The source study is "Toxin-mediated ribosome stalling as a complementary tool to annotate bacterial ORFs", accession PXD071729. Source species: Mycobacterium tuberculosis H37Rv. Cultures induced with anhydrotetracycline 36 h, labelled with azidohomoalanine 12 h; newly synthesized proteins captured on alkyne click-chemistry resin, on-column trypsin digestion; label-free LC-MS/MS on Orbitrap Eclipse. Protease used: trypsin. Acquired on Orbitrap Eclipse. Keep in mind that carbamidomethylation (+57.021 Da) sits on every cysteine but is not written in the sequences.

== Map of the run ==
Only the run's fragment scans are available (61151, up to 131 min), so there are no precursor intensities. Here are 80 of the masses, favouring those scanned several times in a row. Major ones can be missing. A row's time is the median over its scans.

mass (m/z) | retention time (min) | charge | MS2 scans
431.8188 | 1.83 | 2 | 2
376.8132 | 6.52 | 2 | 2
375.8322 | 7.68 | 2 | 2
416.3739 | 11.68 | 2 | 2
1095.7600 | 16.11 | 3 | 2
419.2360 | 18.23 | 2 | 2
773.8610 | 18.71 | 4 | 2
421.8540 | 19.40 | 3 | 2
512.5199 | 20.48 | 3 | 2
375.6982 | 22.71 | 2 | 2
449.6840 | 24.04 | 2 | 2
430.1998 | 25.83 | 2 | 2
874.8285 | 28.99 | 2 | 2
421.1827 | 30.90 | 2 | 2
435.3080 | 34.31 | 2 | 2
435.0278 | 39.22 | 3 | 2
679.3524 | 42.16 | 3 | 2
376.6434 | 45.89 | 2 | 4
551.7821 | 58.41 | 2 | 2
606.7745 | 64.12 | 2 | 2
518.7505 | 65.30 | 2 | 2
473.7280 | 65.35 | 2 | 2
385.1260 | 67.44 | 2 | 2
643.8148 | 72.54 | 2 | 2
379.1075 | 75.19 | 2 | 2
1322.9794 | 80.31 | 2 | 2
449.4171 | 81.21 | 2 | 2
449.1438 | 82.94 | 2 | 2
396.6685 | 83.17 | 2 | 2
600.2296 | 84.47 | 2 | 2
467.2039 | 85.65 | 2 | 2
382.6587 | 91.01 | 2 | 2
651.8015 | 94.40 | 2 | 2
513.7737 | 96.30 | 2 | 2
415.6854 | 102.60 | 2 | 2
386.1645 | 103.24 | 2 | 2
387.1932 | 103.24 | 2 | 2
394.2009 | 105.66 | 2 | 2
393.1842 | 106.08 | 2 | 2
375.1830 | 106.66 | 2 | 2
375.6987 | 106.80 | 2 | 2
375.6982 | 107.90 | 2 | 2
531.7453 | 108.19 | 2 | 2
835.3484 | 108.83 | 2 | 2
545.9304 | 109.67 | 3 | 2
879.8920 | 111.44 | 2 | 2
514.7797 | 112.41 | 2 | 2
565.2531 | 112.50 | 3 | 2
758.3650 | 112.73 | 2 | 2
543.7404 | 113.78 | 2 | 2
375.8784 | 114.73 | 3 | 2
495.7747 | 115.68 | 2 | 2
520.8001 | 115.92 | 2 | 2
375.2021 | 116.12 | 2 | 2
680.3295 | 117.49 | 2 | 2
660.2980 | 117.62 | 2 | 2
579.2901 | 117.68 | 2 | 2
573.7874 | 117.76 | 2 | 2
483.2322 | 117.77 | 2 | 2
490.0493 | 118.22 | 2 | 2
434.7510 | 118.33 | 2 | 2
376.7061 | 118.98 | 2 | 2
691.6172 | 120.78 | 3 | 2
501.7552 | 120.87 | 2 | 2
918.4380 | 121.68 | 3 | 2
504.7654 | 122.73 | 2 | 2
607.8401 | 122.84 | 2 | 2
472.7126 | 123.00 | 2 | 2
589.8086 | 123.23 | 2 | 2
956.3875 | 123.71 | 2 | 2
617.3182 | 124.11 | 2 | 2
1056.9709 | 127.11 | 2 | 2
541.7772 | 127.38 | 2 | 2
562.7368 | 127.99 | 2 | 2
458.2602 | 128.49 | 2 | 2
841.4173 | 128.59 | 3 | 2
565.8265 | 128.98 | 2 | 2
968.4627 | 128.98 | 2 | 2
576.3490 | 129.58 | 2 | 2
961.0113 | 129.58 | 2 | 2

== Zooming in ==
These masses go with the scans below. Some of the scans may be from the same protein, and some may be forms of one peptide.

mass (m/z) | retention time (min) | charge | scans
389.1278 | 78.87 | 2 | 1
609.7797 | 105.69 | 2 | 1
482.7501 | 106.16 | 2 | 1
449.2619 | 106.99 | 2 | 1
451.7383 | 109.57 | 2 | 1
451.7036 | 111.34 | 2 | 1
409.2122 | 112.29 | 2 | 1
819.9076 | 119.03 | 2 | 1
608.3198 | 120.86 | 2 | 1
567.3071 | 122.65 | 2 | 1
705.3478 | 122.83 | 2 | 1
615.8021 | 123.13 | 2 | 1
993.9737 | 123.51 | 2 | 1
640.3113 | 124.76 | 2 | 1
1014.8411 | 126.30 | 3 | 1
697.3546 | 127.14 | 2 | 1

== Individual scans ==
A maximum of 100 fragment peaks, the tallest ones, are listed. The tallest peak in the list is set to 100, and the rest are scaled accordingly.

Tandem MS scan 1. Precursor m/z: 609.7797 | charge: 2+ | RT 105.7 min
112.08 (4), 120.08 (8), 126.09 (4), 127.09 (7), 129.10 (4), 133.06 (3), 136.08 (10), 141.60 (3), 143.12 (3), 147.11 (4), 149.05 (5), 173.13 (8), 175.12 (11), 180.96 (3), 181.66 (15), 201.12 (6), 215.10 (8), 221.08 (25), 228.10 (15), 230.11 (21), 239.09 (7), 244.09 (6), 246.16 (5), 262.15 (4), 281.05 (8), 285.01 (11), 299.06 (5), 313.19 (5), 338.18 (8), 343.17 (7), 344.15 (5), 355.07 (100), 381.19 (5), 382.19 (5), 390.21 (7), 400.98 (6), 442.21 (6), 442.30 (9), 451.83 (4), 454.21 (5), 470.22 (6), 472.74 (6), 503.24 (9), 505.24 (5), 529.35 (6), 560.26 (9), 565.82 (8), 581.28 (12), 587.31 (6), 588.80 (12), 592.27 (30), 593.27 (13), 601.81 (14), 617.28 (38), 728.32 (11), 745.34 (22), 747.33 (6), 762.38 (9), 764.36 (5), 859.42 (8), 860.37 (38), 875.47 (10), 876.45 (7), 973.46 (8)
Labelled peaks: 175.12 -> y1, 246.16 -> y2, 503.24 -> y4, 560.26 -> y5, 617.28 -> y6, 745.34 -> y7, 860.37 -> y8, 973.46 -> y9, 728.32 -> y7-NH3, 228.10 -> b3-H2O
ID: ASSLDQGGPCAR
Certainty: 99%

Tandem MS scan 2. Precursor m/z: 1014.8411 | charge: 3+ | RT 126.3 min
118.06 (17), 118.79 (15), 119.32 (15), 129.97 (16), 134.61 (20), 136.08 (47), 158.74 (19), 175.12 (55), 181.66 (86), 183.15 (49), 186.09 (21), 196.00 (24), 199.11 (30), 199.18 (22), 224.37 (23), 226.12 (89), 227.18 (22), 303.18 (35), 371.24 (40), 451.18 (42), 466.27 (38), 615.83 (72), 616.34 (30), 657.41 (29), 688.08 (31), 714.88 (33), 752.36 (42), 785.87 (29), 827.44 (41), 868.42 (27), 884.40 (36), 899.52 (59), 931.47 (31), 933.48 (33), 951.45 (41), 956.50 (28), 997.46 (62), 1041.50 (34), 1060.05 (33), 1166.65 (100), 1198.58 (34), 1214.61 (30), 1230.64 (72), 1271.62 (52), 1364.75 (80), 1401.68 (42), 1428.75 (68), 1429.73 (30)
Labelled peaks: 175.12 -> y1, 303.18 -> y2, 657.41 -> y6, 933.48 -> y8, 1230.64 -> y11, 615.83 -> y11²⁺, 1428.75 -> y13, 714.88 -> y13²⁺, 827.44 -> y15²⁺, 1060.05 -> y20²⁺, 451.18 -> b4, 752.36 -> b7, 1166.65 -> y11-CH4SO, 1364.75 -> y13-CH4SO, 466.27 -> int(PGPIT), 136.08 -> immonium Y
ID: YTDAVTTGDPGPITPQPTPLSM(ox)EAVLAQR
Certainty: 90%

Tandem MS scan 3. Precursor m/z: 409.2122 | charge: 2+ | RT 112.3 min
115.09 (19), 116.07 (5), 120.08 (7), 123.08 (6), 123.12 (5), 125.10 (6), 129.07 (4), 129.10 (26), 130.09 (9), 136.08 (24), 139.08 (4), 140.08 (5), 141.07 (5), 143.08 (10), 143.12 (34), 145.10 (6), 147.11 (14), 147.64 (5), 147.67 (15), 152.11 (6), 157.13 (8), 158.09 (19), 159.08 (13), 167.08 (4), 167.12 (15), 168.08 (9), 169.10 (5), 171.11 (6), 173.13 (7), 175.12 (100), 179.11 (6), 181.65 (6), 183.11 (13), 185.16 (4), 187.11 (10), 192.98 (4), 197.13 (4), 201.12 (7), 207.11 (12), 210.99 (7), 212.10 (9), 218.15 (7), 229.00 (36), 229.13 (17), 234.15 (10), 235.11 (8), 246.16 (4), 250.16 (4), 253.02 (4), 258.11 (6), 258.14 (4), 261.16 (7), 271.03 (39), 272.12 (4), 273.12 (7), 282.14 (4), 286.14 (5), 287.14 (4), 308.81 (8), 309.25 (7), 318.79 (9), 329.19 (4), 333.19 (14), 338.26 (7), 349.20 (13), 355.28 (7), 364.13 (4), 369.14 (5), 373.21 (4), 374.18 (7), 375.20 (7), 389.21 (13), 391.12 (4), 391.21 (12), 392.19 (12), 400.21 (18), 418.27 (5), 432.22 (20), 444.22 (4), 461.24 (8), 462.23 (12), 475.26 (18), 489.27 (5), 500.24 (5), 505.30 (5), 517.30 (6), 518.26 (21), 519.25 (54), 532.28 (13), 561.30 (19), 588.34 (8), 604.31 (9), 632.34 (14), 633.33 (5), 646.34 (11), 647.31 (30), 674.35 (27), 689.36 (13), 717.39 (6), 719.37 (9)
Labelled peaks: 175.12 -> y1, 375.20 -> y3, 432.22 -> y4, 519.25 -> y5, 632.34 -> y6, 689.36 -> y7, 287.14 -> y2-NH3, 168.08 -> b2-H2O, 282.14 -> b3-NH3, 158.09 -> a2, 400.21 -> parent-H2O²⁺, 258.11 -> int(GAE), 258.14 -> int(GLS)
ID: QGLSGAER
Certainty: 99%

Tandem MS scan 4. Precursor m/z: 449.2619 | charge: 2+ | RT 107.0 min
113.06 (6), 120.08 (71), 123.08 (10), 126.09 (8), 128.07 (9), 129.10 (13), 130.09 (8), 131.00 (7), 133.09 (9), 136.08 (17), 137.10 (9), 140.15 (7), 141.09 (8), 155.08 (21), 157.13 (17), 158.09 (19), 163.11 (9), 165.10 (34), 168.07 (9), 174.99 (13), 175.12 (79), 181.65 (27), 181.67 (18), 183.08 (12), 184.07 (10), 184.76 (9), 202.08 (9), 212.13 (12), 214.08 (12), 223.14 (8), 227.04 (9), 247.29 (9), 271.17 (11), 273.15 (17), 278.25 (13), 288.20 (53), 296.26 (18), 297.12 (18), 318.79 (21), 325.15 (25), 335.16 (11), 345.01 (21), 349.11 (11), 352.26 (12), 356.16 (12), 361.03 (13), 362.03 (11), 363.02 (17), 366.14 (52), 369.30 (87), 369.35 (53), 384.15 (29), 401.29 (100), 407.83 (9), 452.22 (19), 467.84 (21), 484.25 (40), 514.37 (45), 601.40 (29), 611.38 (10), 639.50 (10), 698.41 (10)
Labelled peaks: 175.12 -> y1, 288.20 -> y2, 401.29 -> y3, 514.37 -> y4, 601.40 -> y5, 183.08 -> b2, 297.12 -> b3, 384.15 -> b4, 158.09 -> y1-NH3, 271.17 -> y2-NH3, 366.14 -> b4-H2O, 155.08 -> a2, 356.16 -> a4
ID: (pyro)-QANSLLLR
Certainty: 99%

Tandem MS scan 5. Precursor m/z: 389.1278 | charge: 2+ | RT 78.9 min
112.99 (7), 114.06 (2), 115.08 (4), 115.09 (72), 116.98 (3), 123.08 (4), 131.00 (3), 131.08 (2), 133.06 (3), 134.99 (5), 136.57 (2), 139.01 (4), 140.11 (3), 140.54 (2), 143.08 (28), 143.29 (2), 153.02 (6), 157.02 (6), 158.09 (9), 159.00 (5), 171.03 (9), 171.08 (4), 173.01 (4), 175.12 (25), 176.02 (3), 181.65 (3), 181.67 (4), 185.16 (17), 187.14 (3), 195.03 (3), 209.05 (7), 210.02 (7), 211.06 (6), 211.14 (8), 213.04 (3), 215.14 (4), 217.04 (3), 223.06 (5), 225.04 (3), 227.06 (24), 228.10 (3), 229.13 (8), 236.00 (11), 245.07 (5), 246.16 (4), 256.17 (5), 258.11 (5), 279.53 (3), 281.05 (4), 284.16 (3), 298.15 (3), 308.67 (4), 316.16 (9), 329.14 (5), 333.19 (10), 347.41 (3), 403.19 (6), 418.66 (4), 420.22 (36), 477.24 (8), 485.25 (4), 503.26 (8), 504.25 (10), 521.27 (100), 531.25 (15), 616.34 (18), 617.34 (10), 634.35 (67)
Labelled peaks: none made
ID: no reliable match
A peptide near this m/z would explain some peaks: AALTSTGR [z=2] - 143.08 -> b2, 175.12 -> y1, 256.17 -> b3, 333.19 -> y3, 420.22 -> y4, 521.27 -> y5, 634.35 -> y6

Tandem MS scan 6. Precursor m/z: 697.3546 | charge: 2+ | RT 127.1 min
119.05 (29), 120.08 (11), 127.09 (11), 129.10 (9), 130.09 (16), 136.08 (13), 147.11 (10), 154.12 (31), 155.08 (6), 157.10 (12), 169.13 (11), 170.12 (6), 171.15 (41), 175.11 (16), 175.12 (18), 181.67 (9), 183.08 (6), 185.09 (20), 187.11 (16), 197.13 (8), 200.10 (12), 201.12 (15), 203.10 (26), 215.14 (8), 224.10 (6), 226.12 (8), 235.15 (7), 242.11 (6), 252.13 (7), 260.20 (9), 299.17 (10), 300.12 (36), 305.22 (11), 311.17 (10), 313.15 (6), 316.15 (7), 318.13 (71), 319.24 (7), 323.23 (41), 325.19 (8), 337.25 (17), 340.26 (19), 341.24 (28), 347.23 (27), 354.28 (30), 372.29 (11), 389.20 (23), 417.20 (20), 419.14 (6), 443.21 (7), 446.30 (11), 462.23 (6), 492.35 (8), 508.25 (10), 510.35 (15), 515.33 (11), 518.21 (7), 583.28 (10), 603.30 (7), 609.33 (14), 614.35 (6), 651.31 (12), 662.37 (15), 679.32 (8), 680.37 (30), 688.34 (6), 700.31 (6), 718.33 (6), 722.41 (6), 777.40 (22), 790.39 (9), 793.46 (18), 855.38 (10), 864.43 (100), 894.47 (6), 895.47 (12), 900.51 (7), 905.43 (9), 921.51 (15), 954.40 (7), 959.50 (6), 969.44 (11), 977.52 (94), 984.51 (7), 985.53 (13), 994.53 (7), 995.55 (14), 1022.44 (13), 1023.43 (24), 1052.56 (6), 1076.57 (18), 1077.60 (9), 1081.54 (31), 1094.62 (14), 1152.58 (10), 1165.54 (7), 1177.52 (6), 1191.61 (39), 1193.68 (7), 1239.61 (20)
Labelled peaks: 147.11 -> y1, 260.20 -> y2, 347.23 -> y3, 446.30 -> y4, 662.37 -> y6, 777.40 -> y7, 389.20 -> y7²⁺, 864.43 -> y8, 977.52 -> y9, 1076.57 -> y10, 1191.61 -> y11, 203.10 -> b2, 318.13 -> b3, 417.20 -> b4, 129.10 -> y1-H2O, 130.09 -> y1-NH3, 959.50 -> y9-H2O, 185.09 -> b2-H2O, 300.12 -> b3-H2O, 175.11 -> a2, 688.34 -> parent-H2O²⁺, 316.15 -> int(TDV)
ID: TTDVLSDTDVSLK
Certainty: 99%

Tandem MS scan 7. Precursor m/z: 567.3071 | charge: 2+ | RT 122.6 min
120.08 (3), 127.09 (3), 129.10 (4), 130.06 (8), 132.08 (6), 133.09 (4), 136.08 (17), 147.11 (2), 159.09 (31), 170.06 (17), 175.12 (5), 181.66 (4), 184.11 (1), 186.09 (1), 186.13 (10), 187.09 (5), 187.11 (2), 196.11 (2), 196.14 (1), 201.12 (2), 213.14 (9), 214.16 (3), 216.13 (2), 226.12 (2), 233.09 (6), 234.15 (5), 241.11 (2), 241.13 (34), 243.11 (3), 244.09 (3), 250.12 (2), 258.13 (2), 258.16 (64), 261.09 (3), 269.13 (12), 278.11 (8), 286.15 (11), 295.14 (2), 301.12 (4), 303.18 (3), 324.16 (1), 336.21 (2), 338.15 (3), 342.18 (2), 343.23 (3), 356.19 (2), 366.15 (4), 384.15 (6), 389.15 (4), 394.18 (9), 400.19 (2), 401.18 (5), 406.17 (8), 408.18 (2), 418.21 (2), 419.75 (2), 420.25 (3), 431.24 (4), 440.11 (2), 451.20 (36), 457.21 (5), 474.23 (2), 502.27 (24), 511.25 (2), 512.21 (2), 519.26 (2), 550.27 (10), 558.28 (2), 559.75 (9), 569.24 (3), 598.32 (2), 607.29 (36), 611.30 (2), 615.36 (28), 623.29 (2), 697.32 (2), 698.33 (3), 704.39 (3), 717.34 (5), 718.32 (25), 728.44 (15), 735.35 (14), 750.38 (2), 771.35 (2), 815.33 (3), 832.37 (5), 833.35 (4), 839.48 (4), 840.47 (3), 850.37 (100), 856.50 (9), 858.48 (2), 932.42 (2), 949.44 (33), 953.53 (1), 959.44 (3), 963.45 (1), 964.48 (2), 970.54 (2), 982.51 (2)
Labelled peaks: 175.12 -> y1, 303.18 -> y2, 431.24 -> y3, 502.27 -> y4, 615.36 -> y5, 728.44 -> y6, 856.50 -> y7, 970.54 -> y8, 278.11 -> b2, 406.17 -> b3, 519.26 -> b4, 286.15 -> y2-NH3, 839.48 -> y7-NH3, 261.09 -> b2-NH3, 389.15 -> b3-NH3, 250.12 -> a2, 136.08 -> immonium Y
ID: YNQLIAQQR
Certainty: 99%
Probable second peptide in the scan: WVDQGVGCSK [z=2] - 147.11 -> y1, 234.15 -> y2, 394.18 -> y3, 401.18 -> b3, 451.20 -> y4, 550.27 -> y5, 607.29 -> y6, 735.35 -> y7, 850.37 -> y8, 949.44 -> y9

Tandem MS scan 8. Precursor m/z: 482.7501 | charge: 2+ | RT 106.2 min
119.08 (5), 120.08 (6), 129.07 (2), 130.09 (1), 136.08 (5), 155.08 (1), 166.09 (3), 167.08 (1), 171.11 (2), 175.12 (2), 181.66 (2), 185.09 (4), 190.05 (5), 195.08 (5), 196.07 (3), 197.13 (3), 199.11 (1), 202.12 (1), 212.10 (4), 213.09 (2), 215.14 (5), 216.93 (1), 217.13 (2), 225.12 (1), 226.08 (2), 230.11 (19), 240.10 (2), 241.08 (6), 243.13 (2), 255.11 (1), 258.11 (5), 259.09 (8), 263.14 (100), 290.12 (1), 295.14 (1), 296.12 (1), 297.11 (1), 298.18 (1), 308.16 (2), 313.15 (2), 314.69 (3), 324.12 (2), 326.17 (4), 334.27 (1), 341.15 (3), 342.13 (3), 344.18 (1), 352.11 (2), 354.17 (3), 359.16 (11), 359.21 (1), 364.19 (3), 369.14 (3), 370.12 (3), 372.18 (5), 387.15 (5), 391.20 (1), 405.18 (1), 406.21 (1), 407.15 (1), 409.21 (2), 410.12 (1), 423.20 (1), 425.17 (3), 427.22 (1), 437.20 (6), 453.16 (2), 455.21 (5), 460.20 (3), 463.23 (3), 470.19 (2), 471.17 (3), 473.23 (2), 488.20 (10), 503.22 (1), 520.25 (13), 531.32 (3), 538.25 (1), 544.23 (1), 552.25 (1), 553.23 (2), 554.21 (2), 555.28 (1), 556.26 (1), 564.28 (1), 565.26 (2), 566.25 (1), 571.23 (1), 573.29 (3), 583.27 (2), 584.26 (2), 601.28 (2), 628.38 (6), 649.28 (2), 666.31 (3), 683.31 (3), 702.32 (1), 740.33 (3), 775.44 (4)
Labelled peaks: 175.12 -> y1, 531.32 -> y5, 628.38 -> y6, 314.69 -> y6²⁺, 775.44 -> y7, 190.05 -> b1, 120.08 -> immonium F
ID: (ac)-M(ox)FPGSVIR
Certainty: 90%

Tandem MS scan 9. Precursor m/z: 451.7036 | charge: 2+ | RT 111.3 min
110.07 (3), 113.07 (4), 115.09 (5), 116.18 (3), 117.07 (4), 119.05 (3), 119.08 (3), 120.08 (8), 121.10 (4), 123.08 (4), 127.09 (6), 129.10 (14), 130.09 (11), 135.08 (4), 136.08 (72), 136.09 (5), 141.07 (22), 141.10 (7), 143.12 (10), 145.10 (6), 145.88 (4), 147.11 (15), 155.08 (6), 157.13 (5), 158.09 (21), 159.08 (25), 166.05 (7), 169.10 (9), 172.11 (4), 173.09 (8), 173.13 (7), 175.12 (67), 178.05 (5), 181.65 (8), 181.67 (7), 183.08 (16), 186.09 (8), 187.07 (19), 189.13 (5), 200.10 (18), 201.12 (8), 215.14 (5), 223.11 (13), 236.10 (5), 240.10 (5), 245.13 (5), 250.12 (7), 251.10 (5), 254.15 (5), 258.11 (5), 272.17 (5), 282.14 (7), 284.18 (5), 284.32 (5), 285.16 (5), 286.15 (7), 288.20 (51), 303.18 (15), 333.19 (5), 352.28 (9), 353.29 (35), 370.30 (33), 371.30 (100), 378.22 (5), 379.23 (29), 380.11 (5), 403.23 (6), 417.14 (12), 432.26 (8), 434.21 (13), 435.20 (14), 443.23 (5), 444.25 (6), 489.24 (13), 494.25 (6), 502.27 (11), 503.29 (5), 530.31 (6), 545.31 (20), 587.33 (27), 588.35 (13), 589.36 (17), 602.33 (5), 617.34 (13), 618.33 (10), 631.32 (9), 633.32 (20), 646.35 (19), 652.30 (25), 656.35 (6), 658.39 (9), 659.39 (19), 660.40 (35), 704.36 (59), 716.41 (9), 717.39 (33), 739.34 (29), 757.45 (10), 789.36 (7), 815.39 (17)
Labelled peaks: 175.12 -> y1, 303.18 -> y2, 489.24 -> y4, 245.13 -> y4²⁺, 652.30 -> y5, 739.34 -> y6, 251.10 -> b2, 158.09 -> y1-NH3, 286.15 -> y2-NH3, 223.11 -> a2, 136.08 -> immonium Y
ID: YSYGEQR
Certainty: 95%
Probable second peptide in the scan: GEATEQLR [z=2] - 187.07 -> b2, 258.11 -> b3, 288.20 -> y2, 545.31 -> y4, 646.35 -> y5, 717.39 -> y6

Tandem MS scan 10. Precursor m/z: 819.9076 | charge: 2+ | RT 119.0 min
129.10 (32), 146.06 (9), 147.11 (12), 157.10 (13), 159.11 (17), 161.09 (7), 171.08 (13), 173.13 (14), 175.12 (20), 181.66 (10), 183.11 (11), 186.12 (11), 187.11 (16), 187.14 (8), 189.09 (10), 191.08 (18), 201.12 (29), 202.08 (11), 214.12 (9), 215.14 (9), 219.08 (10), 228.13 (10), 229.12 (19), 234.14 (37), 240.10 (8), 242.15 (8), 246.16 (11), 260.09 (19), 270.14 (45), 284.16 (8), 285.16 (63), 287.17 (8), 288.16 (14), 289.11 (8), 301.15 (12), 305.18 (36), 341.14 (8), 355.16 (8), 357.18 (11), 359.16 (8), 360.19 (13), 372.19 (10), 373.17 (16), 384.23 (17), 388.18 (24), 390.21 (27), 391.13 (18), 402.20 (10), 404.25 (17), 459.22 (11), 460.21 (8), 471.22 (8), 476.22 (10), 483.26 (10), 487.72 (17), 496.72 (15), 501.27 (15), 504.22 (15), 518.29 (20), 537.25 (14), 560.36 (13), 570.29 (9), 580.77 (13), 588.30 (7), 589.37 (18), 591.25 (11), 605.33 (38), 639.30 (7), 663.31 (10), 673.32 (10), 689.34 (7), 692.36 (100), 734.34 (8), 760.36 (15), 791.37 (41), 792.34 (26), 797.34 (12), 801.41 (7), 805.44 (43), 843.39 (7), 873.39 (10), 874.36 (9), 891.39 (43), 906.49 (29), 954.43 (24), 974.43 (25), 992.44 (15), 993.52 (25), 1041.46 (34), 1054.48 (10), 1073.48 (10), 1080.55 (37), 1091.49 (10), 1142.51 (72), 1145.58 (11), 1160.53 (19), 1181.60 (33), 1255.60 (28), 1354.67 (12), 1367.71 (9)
Labelled peaks: 175.12 -> y1, 390.21 -> y3, 663.31 -> y6, 734.34 -> y7, 791.37 -> y8, 954.43 -> y9, 1041.46 -> y10, 1142.51 -> y11, 1255.60 -> y12, 1354.67 -> y13, 157.10 -> b2, 285.16 -> b3, 384.23 -> b4, 129.10 -> a2
ID: GVQVITSYGASADQSR
Certainty: 99%
Probable second peptide in the scan: MSGDLSSNVTVSVTSSTISSNVASK [z=3] - 147.11 -> y1, 219.08 -> b2, 234.14 -> y2, 305.18 -> y3, 391.13 -> b4, 404.25 -> y4, 504.22 -> b5, 518.29 -> y5, 591.25 -> b6, 605.33 -> y6, 692.36 -> y7, 805.44 -> y8, 891.39 -> b9, 906.49 -> y9, 992.44 -> b10, 1080.55 -> y11, 1181.60 -> y12, 1367.71 -> y14

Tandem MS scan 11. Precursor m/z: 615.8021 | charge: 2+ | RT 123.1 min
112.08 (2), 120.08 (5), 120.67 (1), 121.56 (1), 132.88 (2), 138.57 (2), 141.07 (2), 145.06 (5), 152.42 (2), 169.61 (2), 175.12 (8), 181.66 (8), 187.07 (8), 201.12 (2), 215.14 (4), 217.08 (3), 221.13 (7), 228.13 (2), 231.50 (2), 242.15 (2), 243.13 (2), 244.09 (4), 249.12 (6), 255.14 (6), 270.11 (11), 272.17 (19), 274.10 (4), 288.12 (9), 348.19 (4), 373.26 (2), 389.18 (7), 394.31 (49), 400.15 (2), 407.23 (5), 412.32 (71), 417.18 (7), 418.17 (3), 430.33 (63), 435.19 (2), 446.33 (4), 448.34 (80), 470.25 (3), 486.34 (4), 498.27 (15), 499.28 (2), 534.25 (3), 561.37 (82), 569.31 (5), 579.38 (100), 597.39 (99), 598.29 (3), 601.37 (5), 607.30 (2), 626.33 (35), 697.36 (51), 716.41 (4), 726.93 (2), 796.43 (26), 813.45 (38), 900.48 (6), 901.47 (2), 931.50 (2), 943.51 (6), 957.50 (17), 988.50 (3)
Labelled peaks: 175.12 -> y1, 373.26 -> y3, 486.34 -> y4, 601.37 -> y5, 716.41 -> y6, 813.45 -> y7, 407.23 -> y7²⁺, 900.48 -> y8, 957.50 -> y9, 145.06 -> b2, 274.10 -> b3, 796.43 -> y7-NH3, 470.25 -> y9-H2O²⁺, 400.15 -> b5-H2O
ID: SGEGSPDDLVVR
Certainty: 90%
Probable second peptide in the scan: ADTFVAGAPEPR [z=2] - 187.07 -> b2, 272.17 -> y2, 288.12 -> b3, 435.19 -> b4, 498.27 -> y4, 569.31 -> y5, 626.33 -> y6, 697.36 -> y7, 943.51 -> y9

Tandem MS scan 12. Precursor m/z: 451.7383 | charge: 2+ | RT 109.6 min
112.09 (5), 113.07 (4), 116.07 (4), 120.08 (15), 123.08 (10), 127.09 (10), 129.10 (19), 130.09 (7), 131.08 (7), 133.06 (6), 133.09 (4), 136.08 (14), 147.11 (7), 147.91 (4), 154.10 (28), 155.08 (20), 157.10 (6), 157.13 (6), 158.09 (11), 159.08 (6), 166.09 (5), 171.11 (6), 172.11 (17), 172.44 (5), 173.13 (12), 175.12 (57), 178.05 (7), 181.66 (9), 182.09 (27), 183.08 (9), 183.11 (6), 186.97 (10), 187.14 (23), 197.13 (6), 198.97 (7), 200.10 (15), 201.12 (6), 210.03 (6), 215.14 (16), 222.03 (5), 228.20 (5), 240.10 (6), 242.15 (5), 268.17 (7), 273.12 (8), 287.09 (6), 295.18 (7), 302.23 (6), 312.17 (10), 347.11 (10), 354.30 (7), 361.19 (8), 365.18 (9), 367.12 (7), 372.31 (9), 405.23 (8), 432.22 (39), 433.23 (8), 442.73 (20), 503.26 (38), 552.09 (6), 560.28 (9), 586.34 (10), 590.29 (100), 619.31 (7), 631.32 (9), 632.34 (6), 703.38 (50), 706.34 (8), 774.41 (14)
Labelled peaks: 175.12 -> y1, 361.19 -> y3, 432.22 -> y4, 503.26 -> y5, 590.29 -> y6, 703.38 -> y7, 774.41 -> y8, 200.10 -> b2, 158.09 -> y1-NH3, 273.12 -> y2-NH3, 182.09 -> b2-H2O, 183.08 -> b2-NH3, 295.18 -> b3-H2O, 172.11 -> a2, 442.73 -> parent-H2O²⁺, 131.08 -> int(SA-CO), 159.08 -> int(SA), 173.13 -> int(IS-CO), 183.11 -> int(IS-H2O), 201.12 -> int(IS), 112.09 -> immonium R-NH3
ID: QAISAAADR
Certainty: 99%

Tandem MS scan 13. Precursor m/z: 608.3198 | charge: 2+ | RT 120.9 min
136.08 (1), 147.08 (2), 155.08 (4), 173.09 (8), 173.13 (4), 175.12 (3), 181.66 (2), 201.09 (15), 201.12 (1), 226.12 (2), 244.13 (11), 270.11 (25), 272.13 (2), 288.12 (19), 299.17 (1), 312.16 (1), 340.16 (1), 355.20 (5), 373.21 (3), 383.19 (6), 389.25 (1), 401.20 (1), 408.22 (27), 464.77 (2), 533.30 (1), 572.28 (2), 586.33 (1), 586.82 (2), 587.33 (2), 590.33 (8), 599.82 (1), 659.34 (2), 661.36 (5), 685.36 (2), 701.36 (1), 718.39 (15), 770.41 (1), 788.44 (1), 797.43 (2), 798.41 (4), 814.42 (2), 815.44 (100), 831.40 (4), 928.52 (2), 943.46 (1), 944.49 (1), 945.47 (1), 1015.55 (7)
Labelled peaks: 175.12 -> y1, 389.25 -> y3, 533.30 -> y5, 590.33 -> y6, 661.36 -> y7, 718.39 -> y8, 815.44 -> y9, 408.22 -> y9²⁺, 928.52 -> y10, 464.77 -> y10²⁺, 1015.55 -> y11, 201.09 -> b2, 288.12 -> b3, 401.20 -> b4, 701.36 -> y8-NH3, 797.43 -> y9-H2O, 798.41 -> y9-NH3, 270.11 -> b3-H2O, 383.19 -> b4-H2O, 173.09 -> a2, 373.21 -> a4, 155.08 -> int(PG), 173.13 -> int(SL-CO), 201.12 -> int(SL), 226.12 -> int(PGA), 355.20 -> int(SLPG)
ID: AESLPGAGGSLTR
Certainty: 99%

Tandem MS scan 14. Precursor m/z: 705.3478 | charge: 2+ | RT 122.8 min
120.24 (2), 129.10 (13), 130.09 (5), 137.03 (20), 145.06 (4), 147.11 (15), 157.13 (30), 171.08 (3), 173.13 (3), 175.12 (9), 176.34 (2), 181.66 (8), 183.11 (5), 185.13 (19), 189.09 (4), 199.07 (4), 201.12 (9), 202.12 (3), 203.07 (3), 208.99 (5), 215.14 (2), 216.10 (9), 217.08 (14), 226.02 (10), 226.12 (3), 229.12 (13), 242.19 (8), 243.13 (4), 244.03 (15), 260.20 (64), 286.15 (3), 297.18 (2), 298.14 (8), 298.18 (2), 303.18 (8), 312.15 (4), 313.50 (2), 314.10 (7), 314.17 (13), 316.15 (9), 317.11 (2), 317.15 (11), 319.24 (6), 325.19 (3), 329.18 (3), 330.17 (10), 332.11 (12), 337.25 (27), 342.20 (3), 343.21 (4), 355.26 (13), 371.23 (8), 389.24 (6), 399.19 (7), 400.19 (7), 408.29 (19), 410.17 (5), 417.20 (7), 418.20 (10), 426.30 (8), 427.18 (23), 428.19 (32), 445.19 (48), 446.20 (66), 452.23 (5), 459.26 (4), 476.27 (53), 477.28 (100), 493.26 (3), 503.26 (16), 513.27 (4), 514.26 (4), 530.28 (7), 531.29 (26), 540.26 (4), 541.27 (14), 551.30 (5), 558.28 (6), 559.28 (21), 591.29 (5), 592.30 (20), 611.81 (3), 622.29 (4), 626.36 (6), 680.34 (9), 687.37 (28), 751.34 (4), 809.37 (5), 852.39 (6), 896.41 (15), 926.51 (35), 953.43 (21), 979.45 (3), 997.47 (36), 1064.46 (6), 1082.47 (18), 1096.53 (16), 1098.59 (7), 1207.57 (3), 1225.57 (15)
Labelled peaks: 175.12 -> y1, 452.23 -> y3, 551.30 -> y4, 680.34 -> y5, 809.37 -> y6, 896.41 -> y7, 997.47 -> y8, 1096.53 -> y9, 1225.57 -> y10, 185.13 -> b2, 314.17 -> b3, 979.45 -> y8-H2O, 1207.57 -> y10-H2O, 157.13 -> a2
ID: AIEVTSEEVYNR
Certainty: 90%
Probable second peptide in the scan: SGALETTEEFGNR [z=2] - 145.06 -> b2, 216.10 -> b3, 329.18 -> b4, 751.34 -> y6, 852.39 -> y7, 953.43 -> y8, 1082.47 -> y9

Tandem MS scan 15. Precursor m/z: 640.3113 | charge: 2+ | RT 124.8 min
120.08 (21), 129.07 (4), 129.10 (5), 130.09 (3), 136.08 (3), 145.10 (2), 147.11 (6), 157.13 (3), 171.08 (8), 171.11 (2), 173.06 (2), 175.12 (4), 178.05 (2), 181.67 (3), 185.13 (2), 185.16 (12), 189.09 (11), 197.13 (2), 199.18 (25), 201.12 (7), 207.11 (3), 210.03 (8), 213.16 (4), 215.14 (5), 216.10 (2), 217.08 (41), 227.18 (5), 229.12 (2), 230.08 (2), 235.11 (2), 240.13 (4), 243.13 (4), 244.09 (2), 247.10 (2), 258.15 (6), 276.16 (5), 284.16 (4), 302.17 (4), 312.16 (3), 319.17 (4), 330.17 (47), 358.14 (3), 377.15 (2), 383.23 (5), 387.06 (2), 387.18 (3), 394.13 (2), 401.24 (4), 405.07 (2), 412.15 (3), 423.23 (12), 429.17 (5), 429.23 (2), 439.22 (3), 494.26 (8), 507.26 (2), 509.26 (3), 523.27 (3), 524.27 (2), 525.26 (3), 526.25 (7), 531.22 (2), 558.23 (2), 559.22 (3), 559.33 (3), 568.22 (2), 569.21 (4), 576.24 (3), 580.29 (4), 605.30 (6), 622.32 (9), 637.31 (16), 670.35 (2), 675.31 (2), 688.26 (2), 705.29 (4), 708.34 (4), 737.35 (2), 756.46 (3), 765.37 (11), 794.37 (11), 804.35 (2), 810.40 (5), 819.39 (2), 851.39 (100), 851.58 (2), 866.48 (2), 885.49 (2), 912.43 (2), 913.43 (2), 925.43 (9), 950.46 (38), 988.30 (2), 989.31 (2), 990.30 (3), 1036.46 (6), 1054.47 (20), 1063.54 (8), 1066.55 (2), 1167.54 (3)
Labelled peaks: 147.11 -> y1, 276.16 -> y2, 423.23 -> y3, 494.26 -> y4, 622.32 -> y5, 737.35 -> y6, 794.37 -> y7, 851.39 -> y8, 950.46 -> y9, 1063.54 -> y10, 217.08 -> b2, 330.17 -> b3, 129.10 -> y1-H2O, 130.09 -> y1-NH3, 258.15 -> y2-H2O, 605.30 -> y5-NH3, 523.27 -> y10-H2O²⁺, 312.16 -> b3-H2O, 525.26 -> b6-H2O, 189.09 -> a2, 302.17 -> a3, 173.06 -> int(GD), 185.16 -> int(LV-CO), 201.12 -> int(DL-CO), 213.16 -> int(LV), 216.10 -> int(DQ-CO), 229.12 -> int(DL), 230.08 -> int(GGD), 244.09 -> int(DQ), 358.14 -> int(GGDQ), 120.08 -> immonium F
ID: TDLVGGDQAFEK
Certainty: 99%

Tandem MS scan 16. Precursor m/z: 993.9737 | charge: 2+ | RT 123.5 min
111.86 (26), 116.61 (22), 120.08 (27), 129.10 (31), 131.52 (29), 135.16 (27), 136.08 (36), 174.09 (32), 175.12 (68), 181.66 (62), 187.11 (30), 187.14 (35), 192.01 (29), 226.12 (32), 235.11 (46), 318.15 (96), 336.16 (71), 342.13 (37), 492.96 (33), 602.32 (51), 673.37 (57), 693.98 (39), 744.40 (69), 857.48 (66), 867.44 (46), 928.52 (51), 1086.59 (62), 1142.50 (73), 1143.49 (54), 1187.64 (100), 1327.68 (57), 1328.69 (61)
Labelled peaks: 175.12 -> y1, 602.32 -> y5, 673.37 -> y6, 744.40 -> y7, 857.48 -> y8, 928.52 -> y9, 1086.59 -> y11, 1187.64 -> y12, 235.11 -> b2, 336.16 -> b3, 318.15 -> b3-H2O, 136.08 -> immonium Y
ID: YATVCGM(ox)TGTALAAGEQLR at M+1
Certainty: 99%

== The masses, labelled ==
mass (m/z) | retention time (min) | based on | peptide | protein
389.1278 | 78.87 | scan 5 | unassigned | -
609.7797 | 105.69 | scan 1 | ASSLDQGGPCAR | gatA
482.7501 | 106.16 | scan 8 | (ac)-M(ox)FPGSVIR | papA5
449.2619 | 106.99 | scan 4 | (pyro)-QANSLLLR | cysQ
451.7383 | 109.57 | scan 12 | QAISAAADR | smc
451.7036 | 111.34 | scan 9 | YSYGEQR | dhaA
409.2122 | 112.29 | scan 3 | QGLSGAER | papA5
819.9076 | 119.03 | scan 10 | GVQVITSYGASADQSR | subI
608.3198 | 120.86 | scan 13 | AESLPGAGGSLTR | PPE68
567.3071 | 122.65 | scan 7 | YNQLIAQQR | secA2
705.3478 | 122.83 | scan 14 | AIEVTSEEVYNR | mmaA4
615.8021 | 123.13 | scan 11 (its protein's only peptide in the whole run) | SGEGSPDDLVVR | vapB45 (rests on one peptide)
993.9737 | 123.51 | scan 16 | YATVCGM(ox)TGTALAAGEQLR at M+1 | secA2
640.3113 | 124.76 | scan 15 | TDLVGGDQAFEK | rpsD
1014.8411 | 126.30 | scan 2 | YTDAVTTGDPGPITPQPTPLSM(ox)EAVLAQR | papA5
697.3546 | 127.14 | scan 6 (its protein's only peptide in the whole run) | TTDVLSDTDVSLK | Probable copper-exporting P-type ATPase V (A0A1K4FVP1) (rests on one peptide)

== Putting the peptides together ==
- Scans 2, 3 and 8: 3 peptides of Phthiocerol/phthiodiolone dimycocerosyl transferase (papA5, P9WIN5). These scans cover residues 1-8, 143-171 and 176-183 of its 422 residues.
- Scans 7 and 16: 2 peptides of Protein translocase subunit SecA 2 (secA2, P9WGP3). These scans cover residues 407-425 and 645-653 of its 808 residues.